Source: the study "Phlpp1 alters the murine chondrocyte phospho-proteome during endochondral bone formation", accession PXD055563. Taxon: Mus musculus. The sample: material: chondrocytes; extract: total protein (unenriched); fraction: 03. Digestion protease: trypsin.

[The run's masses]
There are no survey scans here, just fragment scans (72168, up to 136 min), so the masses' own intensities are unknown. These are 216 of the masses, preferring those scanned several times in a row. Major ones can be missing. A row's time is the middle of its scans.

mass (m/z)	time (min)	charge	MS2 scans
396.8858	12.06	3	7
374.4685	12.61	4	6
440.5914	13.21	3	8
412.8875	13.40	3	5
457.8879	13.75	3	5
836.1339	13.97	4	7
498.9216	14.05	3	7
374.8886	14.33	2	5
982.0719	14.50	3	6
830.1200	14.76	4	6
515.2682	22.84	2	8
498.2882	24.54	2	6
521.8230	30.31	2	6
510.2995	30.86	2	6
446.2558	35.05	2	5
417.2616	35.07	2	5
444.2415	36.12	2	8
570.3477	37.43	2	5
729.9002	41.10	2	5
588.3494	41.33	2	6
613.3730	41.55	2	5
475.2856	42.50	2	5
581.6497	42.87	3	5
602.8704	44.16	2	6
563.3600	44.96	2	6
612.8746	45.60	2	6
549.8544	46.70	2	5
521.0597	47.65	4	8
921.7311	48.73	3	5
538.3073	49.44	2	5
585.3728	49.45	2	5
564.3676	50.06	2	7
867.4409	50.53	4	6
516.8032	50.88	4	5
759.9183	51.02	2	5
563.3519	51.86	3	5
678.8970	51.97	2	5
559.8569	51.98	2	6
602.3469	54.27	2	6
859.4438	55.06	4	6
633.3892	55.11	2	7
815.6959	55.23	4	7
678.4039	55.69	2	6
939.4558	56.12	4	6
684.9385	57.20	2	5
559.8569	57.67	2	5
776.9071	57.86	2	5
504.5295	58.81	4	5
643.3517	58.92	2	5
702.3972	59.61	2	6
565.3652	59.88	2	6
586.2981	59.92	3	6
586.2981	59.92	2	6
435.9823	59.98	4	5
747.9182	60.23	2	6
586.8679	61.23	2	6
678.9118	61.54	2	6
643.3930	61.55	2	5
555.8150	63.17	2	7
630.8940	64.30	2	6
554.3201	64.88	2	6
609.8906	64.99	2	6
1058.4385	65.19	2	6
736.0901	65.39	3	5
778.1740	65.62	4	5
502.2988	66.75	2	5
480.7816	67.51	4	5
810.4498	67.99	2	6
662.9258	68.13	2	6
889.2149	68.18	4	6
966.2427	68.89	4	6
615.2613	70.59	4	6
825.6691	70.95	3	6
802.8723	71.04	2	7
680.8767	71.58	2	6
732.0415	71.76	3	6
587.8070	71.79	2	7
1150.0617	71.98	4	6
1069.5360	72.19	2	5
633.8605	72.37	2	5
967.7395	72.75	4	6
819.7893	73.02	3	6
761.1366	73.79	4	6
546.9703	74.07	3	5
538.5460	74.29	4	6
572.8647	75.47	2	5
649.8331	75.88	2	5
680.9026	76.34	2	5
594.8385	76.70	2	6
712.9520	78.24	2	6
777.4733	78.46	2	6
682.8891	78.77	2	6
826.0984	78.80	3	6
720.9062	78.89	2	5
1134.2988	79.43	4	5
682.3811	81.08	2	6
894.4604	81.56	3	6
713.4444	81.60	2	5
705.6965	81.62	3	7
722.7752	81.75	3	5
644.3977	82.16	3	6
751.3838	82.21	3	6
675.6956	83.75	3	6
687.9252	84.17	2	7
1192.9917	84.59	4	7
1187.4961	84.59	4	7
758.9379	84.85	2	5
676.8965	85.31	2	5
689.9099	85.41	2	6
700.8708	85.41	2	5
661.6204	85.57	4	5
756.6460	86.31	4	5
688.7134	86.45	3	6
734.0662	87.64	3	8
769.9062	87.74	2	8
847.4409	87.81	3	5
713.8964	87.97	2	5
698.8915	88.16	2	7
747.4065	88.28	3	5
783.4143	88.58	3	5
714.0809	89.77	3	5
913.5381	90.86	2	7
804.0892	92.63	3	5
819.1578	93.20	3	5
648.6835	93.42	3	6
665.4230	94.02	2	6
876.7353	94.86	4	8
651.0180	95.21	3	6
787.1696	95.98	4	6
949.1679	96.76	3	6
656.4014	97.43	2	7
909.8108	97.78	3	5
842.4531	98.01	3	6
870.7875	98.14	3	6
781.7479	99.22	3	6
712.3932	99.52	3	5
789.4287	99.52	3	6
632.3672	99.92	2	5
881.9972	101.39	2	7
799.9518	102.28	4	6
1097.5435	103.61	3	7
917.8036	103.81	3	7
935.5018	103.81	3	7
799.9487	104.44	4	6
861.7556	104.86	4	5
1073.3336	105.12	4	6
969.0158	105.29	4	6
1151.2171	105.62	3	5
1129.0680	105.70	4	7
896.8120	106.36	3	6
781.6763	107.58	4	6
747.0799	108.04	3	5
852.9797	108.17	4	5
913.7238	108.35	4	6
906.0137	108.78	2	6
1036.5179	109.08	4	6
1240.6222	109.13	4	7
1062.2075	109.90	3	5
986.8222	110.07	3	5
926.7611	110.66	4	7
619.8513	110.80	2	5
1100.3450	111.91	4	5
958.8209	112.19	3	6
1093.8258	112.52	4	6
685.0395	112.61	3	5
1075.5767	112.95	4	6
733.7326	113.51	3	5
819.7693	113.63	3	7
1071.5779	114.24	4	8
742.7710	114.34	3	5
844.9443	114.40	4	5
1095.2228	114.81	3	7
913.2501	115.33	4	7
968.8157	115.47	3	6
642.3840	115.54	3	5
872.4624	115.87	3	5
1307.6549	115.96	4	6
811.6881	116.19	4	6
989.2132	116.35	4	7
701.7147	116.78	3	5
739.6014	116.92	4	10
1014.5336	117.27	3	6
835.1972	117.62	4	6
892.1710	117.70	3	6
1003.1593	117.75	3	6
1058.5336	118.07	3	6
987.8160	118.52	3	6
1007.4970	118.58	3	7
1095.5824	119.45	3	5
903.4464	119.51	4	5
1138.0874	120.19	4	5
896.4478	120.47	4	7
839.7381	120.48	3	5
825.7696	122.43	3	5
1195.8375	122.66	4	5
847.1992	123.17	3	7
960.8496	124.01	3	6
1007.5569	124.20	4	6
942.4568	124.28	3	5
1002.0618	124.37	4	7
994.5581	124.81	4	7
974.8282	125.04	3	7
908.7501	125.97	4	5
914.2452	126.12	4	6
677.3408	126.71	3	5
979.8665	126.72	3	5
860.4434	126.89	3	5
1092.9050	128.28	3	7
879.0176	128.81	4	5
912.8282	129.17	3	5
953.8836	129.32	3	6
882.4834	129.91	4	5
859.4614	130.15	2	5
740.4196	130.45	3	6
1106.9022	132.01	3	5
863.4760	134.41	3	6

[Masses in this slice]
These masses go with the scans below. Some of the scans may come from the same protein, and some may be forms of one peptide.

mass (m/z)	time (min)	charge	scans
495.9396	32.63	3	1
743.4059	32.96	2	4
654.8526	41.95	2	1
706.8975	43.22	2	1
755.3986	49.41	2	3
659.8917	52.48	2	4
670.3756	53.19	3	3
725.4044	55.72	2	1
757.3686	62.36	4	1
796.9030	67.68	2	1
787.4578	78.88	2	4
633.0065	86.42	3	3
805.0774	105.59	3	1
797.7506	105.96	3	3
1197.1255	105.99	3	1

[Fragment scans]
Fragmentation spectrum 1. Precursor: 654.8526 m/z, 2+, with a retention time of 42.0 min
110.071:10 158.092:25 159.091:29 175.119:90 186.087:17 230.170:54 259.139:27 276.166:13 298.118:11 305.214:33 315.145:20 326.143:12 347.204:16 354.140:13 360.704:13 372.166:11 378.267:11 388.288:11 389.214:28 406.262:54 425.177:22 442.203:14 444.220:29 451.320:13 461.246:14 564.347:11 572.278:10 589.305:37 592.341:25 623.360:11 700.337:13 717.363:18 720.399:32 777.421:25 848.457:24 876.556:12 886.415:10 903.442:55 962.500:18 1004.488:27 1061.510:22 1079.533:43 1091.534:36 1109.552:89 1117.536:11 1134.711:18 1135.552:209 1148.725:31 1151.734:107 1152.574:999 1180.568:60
Interpretation: [+304.2071]-TWQGANATR
Posterior probability: 99%
Fragment matches:
- 158.09: y1-17
- 159.09: imm W
- 175.12: y1
- 259.14: y2-17
- 276.17: y2
- 305.21: intact tag
- 347.20: y3
- 372.17: internal WQG
- 378.27: a1
- 406.26: b1
- 444.22: y4-17
- 461.25: y4
- 564.35: a2
- 572.28: y6-17
- 589.31: y6
- 592.34: b2
- 700.34: y7-17
- 717.36: y7
- 720.40: b3
- 777.42: b4
- 848.46: b5
- 886.42: y8-17
- 903.44: y8
- 962.50: b6

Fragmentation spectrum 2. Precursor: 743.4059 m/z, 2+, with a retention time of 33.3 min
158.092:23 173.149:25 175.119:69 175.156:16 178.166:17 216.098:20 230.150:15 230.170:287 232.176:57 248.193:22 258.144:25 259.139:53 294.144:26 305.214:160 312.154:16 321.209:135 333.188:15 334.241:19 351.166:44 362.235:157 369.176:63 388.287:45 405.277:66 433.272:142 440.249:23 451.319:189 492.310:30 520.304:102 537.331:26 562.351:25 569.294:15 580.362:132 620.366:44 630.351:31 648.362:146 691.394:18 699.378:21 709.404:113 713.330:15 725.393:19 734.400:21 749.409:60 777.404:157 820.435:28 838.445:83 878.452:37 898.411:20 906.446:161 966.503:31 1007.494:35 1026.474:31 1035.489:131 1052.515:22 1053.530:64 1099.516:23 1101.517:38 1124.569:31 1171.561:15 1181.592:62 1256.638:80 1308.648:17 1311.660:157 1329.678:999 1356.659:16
Interpretation: [+304.2071]-GASQEEEK[+304.2071]
Posterior probability: 99%
Fragment matches:
- 305.21: intact tag
- 334.24: a1
- 362.24: b1
- 405.28: a2
- 433.27: b2
- 451.32: y1
- 492.31: a3
- 520.30: b3
- 562.35: y2-18
- 580.36: y2
- 620.37: a4
- 630.35: b4-18
- 648.36: b4
- 691.39: y3-18
- 709.40: y3
- 734.40: p-18^2+
- 749.41: a5
- 777.40: b5
- 820.44: y4-18
- 838.45: y4
- 878.45: a6
- 906.45: b6
- 966.50: y5
- 1007.49: a7
- 1035.49: b7
- 1053.53: y6
- 1124.57: y7

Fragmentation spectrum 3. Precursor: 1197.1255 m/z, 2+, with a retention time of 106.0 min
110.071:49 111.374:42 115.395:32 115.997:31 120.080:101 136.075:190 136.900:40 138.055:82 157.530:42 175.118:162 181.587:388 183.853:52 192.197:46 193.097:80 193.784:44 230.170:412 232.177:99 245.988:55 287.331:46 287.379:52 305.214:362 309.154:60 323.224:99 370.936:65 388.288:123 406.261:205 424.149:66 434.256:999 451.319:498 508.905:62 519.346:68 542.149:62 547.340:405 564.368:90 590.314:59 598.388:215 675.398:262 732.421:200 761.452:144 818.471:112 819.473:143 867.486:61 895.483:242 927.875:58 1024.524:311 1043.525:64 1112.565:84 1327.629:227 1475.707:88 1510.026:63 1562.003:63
Interpretation: [+304.2071]-ELQGYESTDFVGYFK[+304.2071] as its M+2 isotope
Posterior probability: 99%
Fragment matches:
- 120.08: imm F
- 136.08: imm Y
- 305.21: intact tag
- 406.26: a1
- 434.26: b1
- 451.32: y1
- 519.35: a2
- 547.34: b2
- 598.39: y2
- 675.40: b3
- 732.42: b4
- 761.45: y3
- 818.47: y4
- 819.47: y4 13C
- 867.49: a5
- 895.48: b5
- 1024.52: b6
- 1327.63: b9

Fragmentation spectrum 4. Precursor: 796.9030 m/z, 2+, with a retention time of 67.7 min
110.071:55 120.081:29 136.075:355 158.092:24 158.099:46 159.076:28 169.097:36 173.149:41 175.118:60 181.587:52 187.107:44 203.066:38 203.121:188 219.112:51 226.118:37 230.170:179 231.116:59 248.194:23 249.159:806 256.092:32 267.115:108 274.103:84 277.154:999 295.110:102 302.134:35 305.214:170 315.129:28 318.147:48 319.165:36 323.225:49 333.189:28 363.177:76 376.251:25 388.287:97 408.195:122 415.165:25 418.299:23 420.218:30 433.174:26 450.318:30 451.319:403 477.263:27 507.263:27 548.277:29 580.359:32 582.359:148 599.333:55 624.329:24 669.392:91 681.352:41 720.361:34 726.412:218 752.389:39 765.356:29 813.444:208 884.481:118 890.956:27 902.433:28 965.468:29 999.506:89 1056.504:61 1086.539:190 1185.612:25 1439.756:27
Interpretation: LYMVSDASGSMK[+304.2071]
Posterior probability: 99%
Fragment matches:
- 136.08: imm Y
- 159.08: internal AS
- 169.10: internal VS-18
- 187.11: internal VS
- 203.07: internal SD
- 203.12: internal MV-28
- 231.12: internal MV
- 249.16: a2
- 256.09: internal SDA-18
- 267.12: internal YM-28
- 274.10: internal SDA
- 277.15: b2
- 295.11: internal YM
- 302.13: internal VSD
- 305.21: intact tag
- 318.15: internal MVS
- 408.20: b3
- 433.17: internal MVSD
- 451.32: y1
- 507.26: b4
- 582.36: y2
- 669.39: y3
- 726.41: y4
- 813.44: y5
- 884.48: y6
- 999.51: y7
- 1086.54: y8
- 1185.61: y9

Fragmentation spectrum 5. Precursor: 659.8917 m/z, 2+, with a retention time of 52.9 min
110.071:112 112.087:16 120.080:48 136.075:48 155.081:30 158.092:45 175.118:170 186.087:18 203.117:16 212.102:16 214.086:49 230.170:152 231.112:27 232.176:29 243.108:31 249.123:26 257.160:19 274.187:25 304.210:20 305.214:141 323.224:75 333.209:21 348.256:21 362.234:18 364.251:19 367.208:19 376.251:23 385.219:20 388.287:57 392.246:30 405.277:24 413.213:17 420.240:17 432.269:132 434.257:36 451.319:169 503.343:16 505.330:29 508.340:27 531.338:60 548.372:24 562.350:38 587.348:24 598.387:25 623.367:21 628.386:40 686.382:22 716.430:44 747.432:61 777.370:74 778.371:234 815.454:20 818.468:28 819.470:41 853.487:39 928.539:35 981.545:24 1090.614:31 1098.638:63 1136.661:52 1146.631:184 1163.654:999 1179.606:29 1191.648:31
Interpretation: [+304.2071]-SLGGQAVQVR
Posterior probability: 90%
Fragment matches:
- 112.09: imm R-17
- 158.09: y1-17
- 175.12: y1
- 257.16: y2-17
- 274.19: y2
- 305.21: intact tag
- 364.25: a1
- 385.22: y3-17
- 392.25: b1
- 505.33: b2
- 562.35: b3
- 747.43: b5
- 818.47: b6

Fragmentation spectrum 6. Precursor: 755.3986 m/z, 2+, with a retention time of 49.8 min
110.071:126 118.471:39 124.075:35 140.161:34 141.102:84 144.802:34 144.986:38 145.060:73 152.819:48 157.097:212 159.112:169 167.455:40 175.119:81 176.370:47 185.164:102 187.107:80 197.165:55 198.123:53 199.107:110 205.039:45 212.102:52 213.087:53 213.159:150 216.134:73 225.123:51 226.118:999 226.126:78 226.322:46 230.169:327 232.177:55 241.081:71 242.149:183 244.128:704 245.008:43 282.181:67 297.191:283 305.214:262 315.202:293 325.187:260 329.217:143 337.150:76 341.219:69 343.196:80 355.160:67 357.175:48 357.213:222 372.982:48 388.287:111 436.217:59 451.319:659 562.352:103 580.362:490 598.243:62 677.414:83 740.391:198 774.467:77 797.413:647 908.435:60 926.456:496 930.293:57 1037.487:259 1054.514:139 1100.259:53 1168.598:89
Interpretation: VGSVLQEGC[+57.0215]EK[+304.2071]
Posterior probability: 99%
Fragment matches:
- 145.06: internal GS
- 157.10: b2
- 159.11: internal SV-28
- 185.16: internal VL-28
- 187.11: internal SV
- 213.16: internal VL
- 216.13: a3
- 226.12: b3-18
- 242.15: internal LQ
- 244.13: b3
- 305.21: intact tag
- 315.20: a4
- 325.19: b4-18
- 341.22: internal VLQ
- 343.20: b4
- 357.21: internal GSVL
- 451.32: y1
- 562.35: y2-18
- 580.36: y2
- 740.39: y3
- 797.41: y4
- 926.46: y5
- 1037.49: y6-17
- 1054.51: y6

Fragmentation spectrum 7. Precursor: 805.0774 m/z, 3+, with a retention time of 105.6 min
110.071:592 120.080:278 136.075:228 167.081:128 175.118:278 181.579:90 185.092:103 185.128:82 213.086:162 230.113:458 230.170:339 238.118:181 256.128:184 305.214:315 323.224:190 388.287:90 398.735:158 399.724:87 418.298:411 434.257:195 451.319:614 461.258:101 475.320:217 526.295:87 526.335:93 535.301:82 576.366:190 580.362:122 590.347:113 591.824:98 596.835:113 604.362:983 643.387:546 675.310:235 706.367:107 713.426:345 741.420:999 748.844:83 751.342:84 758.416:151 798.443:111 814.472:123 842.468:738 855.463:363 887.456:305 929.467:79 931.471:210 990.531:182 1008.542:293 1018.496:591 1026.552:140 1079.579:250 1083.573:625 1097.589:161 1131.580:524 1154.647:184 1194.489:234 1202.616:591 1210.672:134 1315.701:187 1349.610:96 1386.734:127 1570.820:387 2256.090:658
Interpretation: [+304.2071]-ELQGYESTDFVGYFK[+304.2071] with a sodium ion in place of a proton (+21.982 Da) (unlocalised)
Posterior probability: 40%
Fragment matches:
- 120.08: imm F
- 136.08: imm Y
- 305.21: intact tag
- 434.26: b1
- 451.32: y1
- 1349.61: b9

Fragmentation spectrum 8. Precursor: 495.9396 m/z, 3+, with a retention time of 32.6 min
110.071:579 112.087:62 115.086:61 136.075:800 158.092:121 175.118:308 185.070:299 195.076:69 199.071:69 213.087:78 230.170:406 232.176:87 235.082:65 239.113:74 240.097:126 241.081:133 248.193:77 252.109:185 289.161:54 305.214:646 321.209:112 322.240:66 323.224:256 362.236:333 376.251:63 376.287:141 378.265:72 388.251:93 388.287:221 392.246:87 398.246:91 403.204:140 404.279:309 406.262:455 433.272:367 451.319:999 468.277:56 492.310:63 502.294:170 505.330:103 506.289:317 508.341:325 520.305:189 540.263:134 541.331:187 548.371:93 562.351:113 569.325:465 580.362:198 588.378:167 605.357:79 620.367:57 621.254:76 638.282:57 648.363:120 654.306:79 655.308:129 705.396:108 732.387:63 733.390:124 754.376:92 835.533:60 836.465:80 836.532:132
The same neutral mass as scan 2, in a different charge state. The peaks in common include that scan's b1, b2, b3, b4, y1 and y2.
Interpretation: [+304.2071]-GASQEEEK[+304.2071]
Posterior probability: 98%
Fragment matches:
- 305.21: intact tag
- 362.24: b1
- 433.27: b2
- 451.32: y1
- 492.31: a3
- 502.29: b3-18
- 520.31: b3
- 562.35: y2-18
- 580.36: y2
- 620.37: a4
- 648.36: b4
Likely also present: [+304.2071]-TYYVNHNNR (3+), giving y1 175.12, y2 289.16, y3 403.20, y4 540.26, b2 569.33, y5 654.31, b3 732.39

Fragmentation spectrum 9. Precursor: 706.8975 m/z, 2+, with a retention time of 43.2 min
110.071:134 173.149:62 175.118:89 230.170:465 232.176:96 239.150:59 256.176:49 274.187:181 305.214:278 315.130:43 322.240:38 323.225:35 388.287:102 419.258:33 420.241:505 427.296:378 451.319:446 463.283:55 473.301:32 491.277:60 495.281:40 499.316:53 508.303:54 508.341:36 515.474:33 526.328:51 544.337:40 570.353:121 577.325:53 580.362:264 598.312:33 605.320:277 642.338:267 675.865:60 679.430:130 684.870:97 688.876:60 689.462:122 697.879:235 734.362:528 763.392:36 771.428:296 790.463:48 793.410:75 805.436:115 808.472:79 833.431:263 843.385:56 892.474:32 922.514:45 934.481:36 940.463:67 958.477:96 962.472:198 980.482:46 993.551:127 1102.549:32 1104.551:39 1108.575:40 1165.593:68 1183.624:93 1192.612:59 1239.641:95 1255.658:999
Interpretation: [+304.2071]-DANEVEK[+304.2071]
Posterior probability: 99%
Fragment matches:
- 305.21: intact tag
- 315.13: internal ANE
- 420.24: b1
- 451.32: y1
- 463.28: a2
- 491.28: b2
- 577.33: a3
- 580.36: y2
- 605.32: b3
- 679.43: y3
- 734.36: b4
- 790.46: y4-18
- 805.44: a5
- 808.47: y4
- 833.43: b5
- 922.51: y5
- 934.48: a6
- 962.47: b6
- 993.55: y6

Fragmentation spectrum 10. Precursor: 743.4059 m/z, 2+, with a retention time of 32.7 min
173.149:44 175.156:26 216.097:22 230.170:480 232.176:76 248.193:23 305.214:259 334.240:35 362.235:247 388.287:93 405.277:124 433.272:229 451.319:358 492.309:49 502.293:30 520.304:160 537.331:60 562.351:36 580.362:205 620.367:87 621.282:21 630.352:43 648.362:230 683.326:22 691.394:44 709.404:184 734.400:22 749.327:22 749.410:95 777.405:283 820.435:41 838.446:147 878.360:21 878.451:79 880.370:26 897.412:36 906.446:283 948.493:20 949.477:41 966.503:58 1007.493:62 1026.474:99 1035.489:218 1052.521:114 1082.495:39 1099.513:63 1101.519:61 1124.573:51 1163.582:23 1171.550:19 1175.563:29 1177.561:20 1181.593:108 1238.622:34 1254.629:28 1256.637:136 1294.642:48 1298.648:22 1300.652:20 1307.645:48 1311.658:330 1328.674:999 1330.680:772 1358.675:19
The same precursor as scan 2. The peaks in common include that scan's b6, b7, y1, y2, y3, y4, y5 and y7.
Interpretation: [+304.2071]-GASQEEEK[+304.2071]
Posterior probability: 99%
Fragment matches:
- 216.10: internal SQ
- 305.21: intact tag
- 334.24: a1
- 362.24: b1
- 405.28: a2
- 433.27: b2
- 451.32: y1
- 492.31: a3
- 502.29: b3-18
- 520.30: b3
- 562.35: y2-18
- 580.36: y2
- 620.37: a4
- 630.35: b4-18
- 648.36: b4
- 691.39: y3-18
- 709.40: y3
- 734.40: p-18^2+
- 749.41: a5
- 777.41: b5
- 820.44: y4-18
- 838.45: y4
- 878.45: a6
- 906.45: b6
- 948.49: y5-18
- 949.48: y5-17
- 966.50: y5
- 1007.49: a7
- 1035.49: b7
- 1124.57: y7

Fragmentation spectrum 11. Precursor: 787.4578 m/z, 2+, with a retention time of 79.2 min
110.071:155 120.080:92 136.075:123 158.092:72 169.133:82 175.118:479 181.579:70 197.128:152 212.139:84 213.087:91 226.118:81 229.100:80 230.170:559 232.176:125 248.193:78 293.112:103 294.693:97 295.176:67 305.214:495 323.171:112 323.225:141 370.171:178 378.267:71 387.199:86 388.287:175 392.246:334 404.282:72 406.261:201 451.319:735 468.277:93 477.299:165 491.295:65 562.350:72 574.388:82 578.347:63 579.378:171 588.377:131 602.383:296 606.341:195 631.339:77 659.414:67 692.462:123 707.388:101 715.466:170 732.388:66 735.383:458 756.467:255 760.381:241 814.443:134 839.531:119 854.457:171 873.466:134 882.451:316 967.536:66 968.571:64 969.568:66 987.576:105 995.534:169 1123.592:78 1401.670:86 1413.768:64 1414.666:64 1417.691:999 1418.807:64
Interpretation: [+304.2071]-TAEEFLQK[+304.2071]
Posterior probability: 99%
Fragment matches:
- 120.08: imm F
- 305.21: intact tag
- 378.27: a1
- 406.26: b1
- 451.32: y1
- 477.30: b2
- 562.35: y2-17
- 578.35: a3
- 579.38: y2
- 606.34: b3
- 692.46: y3
- 707.39: a4
- 735.38: b4
- 839.53: y4
- 854.46: a5
- 882.45: b5
- 967.54: a6
- 968.57: y5
- 969.57: y5 13C
- 995.53: b6
- 1123.59: b7
Likely also present: [+304.2071]-SPLLAGGSPPQPVVPAHK[+304.2071] (3+), giving y2 588.38, b3 602.38, y3 659.41, b4 715.47, y4 756.47, b8 987.58

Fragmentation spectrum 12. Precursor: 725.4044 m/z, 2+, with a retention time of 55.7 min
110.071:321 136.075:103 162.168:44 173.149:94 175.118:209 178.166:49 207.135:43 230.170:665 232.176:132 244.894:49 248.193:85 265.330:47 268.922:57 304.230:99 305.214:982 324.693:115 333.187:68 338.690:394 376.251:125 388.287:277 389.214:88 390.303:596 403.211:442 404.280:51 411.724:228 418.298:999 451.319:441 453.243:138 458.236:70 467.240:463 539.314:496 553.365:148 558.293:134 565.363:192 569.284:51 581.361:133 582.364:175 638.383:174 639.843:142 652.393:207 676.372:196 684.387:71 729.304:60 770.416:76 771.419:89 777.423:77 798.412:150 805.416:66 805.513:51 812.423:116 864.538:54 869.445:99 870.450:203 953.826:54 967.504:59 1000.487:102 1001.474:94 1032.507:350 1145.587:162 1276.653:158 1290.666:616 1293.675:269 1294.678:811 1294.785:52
Interpretation: [+304.2071]-LYGC[+57.0215]SNK[+304.2071]
Posterior probability: 99%
Fragment matches:
- 136.08: imm Y
- 305.21: intact tag
- 390.30: a1
- 418.30: b1
- 451.32: y1
- 553.37: a2
- 565.36: y2
- 581.36: b2
- 638.38: b3
- 652.39: y3
- 770.42: a4
- 798.41: b4
- 812.42: y4
- 869.45: y5
- 1032.51: y6

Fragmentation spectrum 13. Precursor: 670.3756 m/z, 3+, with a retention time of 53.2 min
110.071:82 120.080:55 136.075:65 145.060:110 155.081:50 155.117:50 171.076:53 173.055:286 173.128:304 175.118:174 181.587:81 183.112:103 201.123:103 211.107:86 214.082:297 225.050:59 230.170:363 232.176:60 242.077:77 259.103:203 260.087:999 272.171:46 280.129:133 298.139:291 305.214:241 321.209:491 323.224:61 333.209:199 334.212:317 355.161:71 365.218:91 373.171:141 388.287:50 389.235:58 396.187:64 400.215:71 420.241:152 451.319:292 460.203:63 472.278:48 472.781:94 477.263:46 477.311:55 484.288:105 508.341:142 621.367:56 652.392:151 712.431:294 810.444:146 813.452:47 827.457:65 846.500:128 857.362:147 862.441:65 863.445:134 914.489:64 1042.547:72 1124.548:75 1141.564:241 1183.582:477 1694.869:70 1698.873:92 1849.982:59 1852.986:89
Interpretation: [+304.2071]-DK[+304.2071]DQSDGFGK[+304.2071]
Posterior probability: 90%
Fragment matches:
- 120.08: imm F
- 305.21: intact tag
- 420.24: b1
- 451.32: y1
- 484.29: b3^2+
- 508.34: y2
- 712.43: y4
- 827.46: y5
- 914.49: y6
- 1042.55: y7

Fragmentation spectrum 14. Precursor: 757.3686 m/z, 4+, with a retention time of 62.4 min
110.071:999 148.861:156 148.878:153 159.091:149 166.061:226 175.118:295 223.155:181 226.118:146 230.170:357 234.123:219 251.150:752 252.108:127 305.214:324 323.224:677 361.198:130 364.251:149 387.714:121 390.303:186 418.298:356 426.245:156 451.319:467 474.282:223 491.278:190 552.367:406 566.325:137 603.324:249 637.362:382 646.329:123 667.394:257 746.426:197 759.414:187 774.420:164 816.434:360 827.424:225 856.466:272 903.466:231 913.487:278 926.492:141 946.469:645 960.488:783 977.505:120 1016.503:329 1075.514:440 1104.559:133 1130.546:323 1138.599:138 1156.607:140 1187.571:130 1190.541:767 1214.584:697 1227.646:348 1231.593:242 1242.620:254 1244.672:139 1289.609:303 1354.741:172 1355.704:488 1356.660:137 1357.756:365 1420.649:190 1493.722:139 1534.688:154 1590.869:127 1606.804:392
Interpretation: [+304.2071]-LHSSPQMAAQHNMVDDGSGGVEIWR
Posterior probability: 99%
Fragment matches:
- 110.07: imm H
- 159.09: imm W
- 175.12: y1
- 226.12: internal PQ
- 252.11: internal HN
- 305.21: intact tag
- 361.20: y2
- 390.30: a1
- 418.30: b1
- 474.28: y3
- 603.32: y4
- 759.41: y6
- 816.43: y7
- 903.47: y8
- 960.49: y9
- 1075.51: y10
- 1138.60: b8-18
- 1156.61: b8
- 1190.54: y11
- 1227.65: b9
- 1289.61: y12
- 1355.70: b10
- 1420.65: y13
- 1534.69: y14
- 1606.80: b12

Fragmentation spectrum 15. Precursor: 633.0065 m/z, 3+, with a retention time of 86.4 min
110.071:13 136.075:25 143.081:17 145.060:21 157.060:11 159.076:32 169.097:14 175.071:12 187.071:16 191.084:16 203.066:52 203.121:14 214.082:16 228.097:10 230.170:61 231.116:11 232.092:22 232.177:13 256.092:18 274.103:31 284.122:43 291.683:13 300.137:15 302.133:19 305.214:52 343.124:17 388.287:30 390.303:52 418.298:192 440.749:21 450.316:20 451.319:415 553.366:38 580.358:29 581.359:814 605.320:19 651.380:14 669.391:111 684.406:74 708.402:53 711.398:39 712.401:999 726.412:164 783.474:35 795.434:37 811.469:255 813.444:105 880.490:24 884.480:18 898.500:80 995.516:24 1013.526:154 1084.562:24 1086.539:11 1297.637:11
Compared with scan 4, the neutral mass is about 304.21 Da heavier. Recurring here: scan 4's y1, y3, y4, y5, y6 and y8. Shifted by that mass: scan 4's b2 to 581.36, b3 to 712.40, b4 to 811.47.
Interpretation: [+304.2071]-LYMVSDASGSMK[+304.2071]
Posterior probability: 99%
Fragment matches:
- 136.08: imm Y
- 145.06: internal SG
- 159.08: internal AS
- 175.07: internal SD-28
- 187.07: internal DA
- 203.07: internal SD
- 203.12: internal MV-28
- 214.08: internal SGS-18
- 231.12: internal MV
- 232.09: internal SGS
- 256.09: internal SDA-18
- 274.10: internal SDA
- 284.12: internal VSD-18
- 291.68: y2^2+
- 302.13: internal VSD
- 305.21: intact tag
- 390.30: a1
- 418.30: b1
- 451.32: y1
- 553.37: a2
- 581.36: b2
- 651.38: y3-18
- 669.39: y3
- 684.41: a3
- 708.40: y4-18
- 712.40: b3
- 726.41: y4
- 783.47: a4
- 795.43: y5-18
- 811.47: b4
- 813.44: y5
- 880.49: b5-18
- 884.48: y6
- 898.50: b5
- 995.52: b6-18
- 1013.53: b6
- 1084.56: b7
- 1086.54: y8
- 1297.64: b10-18

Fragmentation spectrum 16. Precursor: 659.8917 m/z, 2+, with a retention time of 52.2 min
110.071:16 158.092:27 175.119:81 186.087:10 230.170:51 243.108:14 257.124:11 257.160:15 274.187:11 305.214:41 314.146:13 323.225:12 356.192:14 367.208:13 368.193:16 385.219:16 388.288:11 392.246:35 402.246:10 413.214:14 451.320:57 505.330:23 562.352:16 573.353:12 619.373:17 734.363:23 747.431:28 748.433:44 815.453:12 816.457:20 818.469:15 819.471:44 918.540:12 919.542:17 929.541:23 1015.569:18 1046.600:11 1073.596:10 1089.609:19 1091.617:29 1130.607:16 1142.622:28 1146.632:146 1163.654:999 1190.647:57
The same precursor as scan 5. The peaks in common include that scan's b1, b2, b3, b5, b6, y1 and y2.
Interpretation: [+304.2071]-SLGGQAVQVR
Posterior probability: 90%
Fragment matches:
- 158.09: y1-17
- 175.12: y1
- 257.16: y2-17
- 274.19: y2
- 305.21: intact tag
- 385.22: y3-17
- 392.25: b1
- 402.25: y3
- 505.33: b2
- 562.35: b3
- 619.37: b4
- 747.43: b5
- 818.47: b6

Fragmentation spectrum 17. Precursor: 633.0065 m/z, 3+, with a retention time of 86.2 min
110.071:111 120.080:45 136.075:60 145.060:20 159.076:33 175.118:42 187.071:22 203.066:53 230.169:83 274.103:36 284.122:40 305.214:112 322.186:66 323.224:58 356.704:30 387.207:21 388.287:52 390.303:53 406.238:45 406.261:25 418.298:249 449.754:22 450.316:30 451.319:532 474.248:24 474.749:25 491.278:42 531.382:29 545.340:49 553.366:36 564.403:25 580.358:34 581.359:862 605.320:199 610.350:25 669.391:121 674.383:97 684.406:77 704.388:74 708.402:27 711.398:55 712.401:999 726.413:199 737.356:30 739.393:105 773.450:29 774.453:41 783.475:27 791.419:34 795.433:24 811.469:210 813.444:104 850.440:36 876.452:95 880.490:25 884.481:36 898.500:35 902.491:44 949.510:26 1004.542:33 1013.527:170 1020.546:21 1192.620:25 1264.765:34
Same precursor as scan 15 and at about the same time. Shared peaks include that scan's b4, b5, b6, y1, y3, y4, y5 and y6.
Interpretation: [+304.2071]-LYMVSDASGSMK[+304.2071]
Posterior probability: 99%
Fragment matches:
- 136.08: imm Y
- 145.06: internal SG
- 159.08: internal AS
- 187.07: internal DA
- 203.07: internal SD
- 274.10: internal SDA
- 305.21: intact tag
- 390.30: a1
- 418.30: b1
- 451.32: y1
- 553.37: a2
- 581.36: b2
- 669.39: y3
- 684.41: a3
- 708.40: y4-18
- 712.40: b3
- 726.41: y4
- 783.48: a4
- 795.43: y5-18
- 811.47: b4
- 813.44: y5
- 880.49: b5-18
- 884.48: y6
- 898.50: b5
- 1013.53: b6
Likely also present: [+304.2071]-GTFEHAVLAAGTDFR (3+), giving y1 175.12, y2 322.19, b3 610.35, y7 737.36, b4 739.39, y8 850.44, b5 876.45, y9 949.51, y10 1020.55

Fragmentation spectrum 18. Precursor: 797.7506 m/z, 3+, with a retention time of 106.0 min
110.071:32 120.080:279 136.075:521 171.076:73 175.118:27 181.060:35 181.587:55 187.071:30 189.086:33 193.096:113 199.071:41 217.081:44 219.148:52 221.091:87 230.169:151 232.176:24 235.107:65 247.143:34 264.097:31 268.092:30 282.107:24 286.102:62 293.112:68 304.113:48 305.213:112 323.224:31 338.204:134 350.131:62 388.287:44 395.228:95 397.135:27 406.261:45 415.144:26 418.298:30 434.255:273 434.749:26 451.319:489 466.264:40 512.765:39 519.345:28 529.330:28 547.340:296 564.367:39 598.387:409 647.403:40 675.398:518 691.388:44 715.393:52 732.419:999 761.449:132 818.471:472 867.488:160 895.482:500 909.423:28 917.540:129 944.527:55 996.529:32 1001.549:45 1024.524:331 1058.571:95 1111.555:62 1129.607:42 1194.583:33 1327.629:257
Interpretation: [+304.2071]-ELQGYESTDFVGYFK[+304.2071]
Posterior probability: 99%
Fragment matches:
- 120.08: imm F
- 136.08: imm Y
- 171.08: internal ST-18
- 189.09: internal ST
- 193.10: internal GY-28
- 199.07: internal ES-18
- 217.08: internal ES
- 219.15: internal FV-28
- 221.09: internal GY
- 247.14: internal FV
- 286.10: internal STD-18
- 293.11: internal YE
- 304.11: internal STD
- 305.21: intact tag
- 350.13: internal GYE
- 406.26: a1
- 434.26: b1
- 451.32: y1
- 519.35: a2
- 529.33: b2-18
- 547.34: b2
- 598.39: y2
- 647.40: a3
- 675.40: b3
- 715.39: b4-17
- 732.42: b4
- 761.45: y3
- 818.47: y4
- 867.49: a5
- 895.48: b5
- 917.54: y5
- 996.53: a6
- 1024.52: b6
- 1111.56: b7
- 1194.58: b8-18
- 1327.63: b9

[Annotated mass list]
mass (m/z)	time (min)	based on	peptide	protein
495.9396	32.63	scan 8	[+304.2071]-GASQEEEK[+304.2071]	Scin
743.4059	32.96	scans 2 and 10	[+304.2071]-GASQEEEK[+304.2071]	Scin
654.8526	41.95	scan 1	[+304.2071]-TWQGANATR	Scin
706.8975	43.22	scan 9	[+304.2071]-DANEVEK[+304.2071]	Scin
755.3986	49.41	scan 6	VGSVLQEGC[+57.0215]EK[+304.2071]	Sdha
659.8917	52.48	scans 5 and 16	[+304.2071]-SLGGQAVQVR	Scin
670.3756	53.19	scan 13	[+304.2071]-DK[+304.2071]DQSDGFGK[+304.2071]	Scin
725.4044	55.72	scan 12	[+304.2071]-LYGC[+57.0215]SNK[+304.2071]	Scin
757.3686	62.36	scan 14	[+304.2071]-LHSSPQMAAQHNMVDDGSGGVEIWR	Scin
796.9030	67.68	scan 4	LYMVSDASGSMK[+304.2071]	Scin
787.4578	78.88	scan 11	[+304.2071]-TAEEFLQK[+304.2071]	Scin
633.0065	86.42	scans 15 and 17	[+304.2071]-LYMVSDASGSMK[+304.2071]	Scin
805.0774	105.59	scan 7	[+304.2071]-ELQGYESTDFVGYFK[+304.2071], carrying a sodium ion in place of a proton (+21.982 Da) at an undetermined site (only a guess)	Scin, if the peptide is right
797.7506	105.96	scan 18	[+304.2071]-ELQGYESTDFVGYFK[+304.2071]	Scin
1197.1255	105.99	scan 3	[+304.2071]-ELQGYESTDFVGYFK[+304.2071] as its M+2 isotope	Scin

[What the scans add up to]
- Scans 1, 2, 3, 4, 5, 8, 9, 10, 11, 12, 13, 14, 15, 16, 17 and 18: 10 peptides of Scinderin (Scin, Q60604). These scans cover residues 98-112, 251-262, 312-319, 349-358, 378-402, 439-447, 463-472, 557-564, 616-622 and 661-667 of its 715 residues. Scan 7 may belong here too.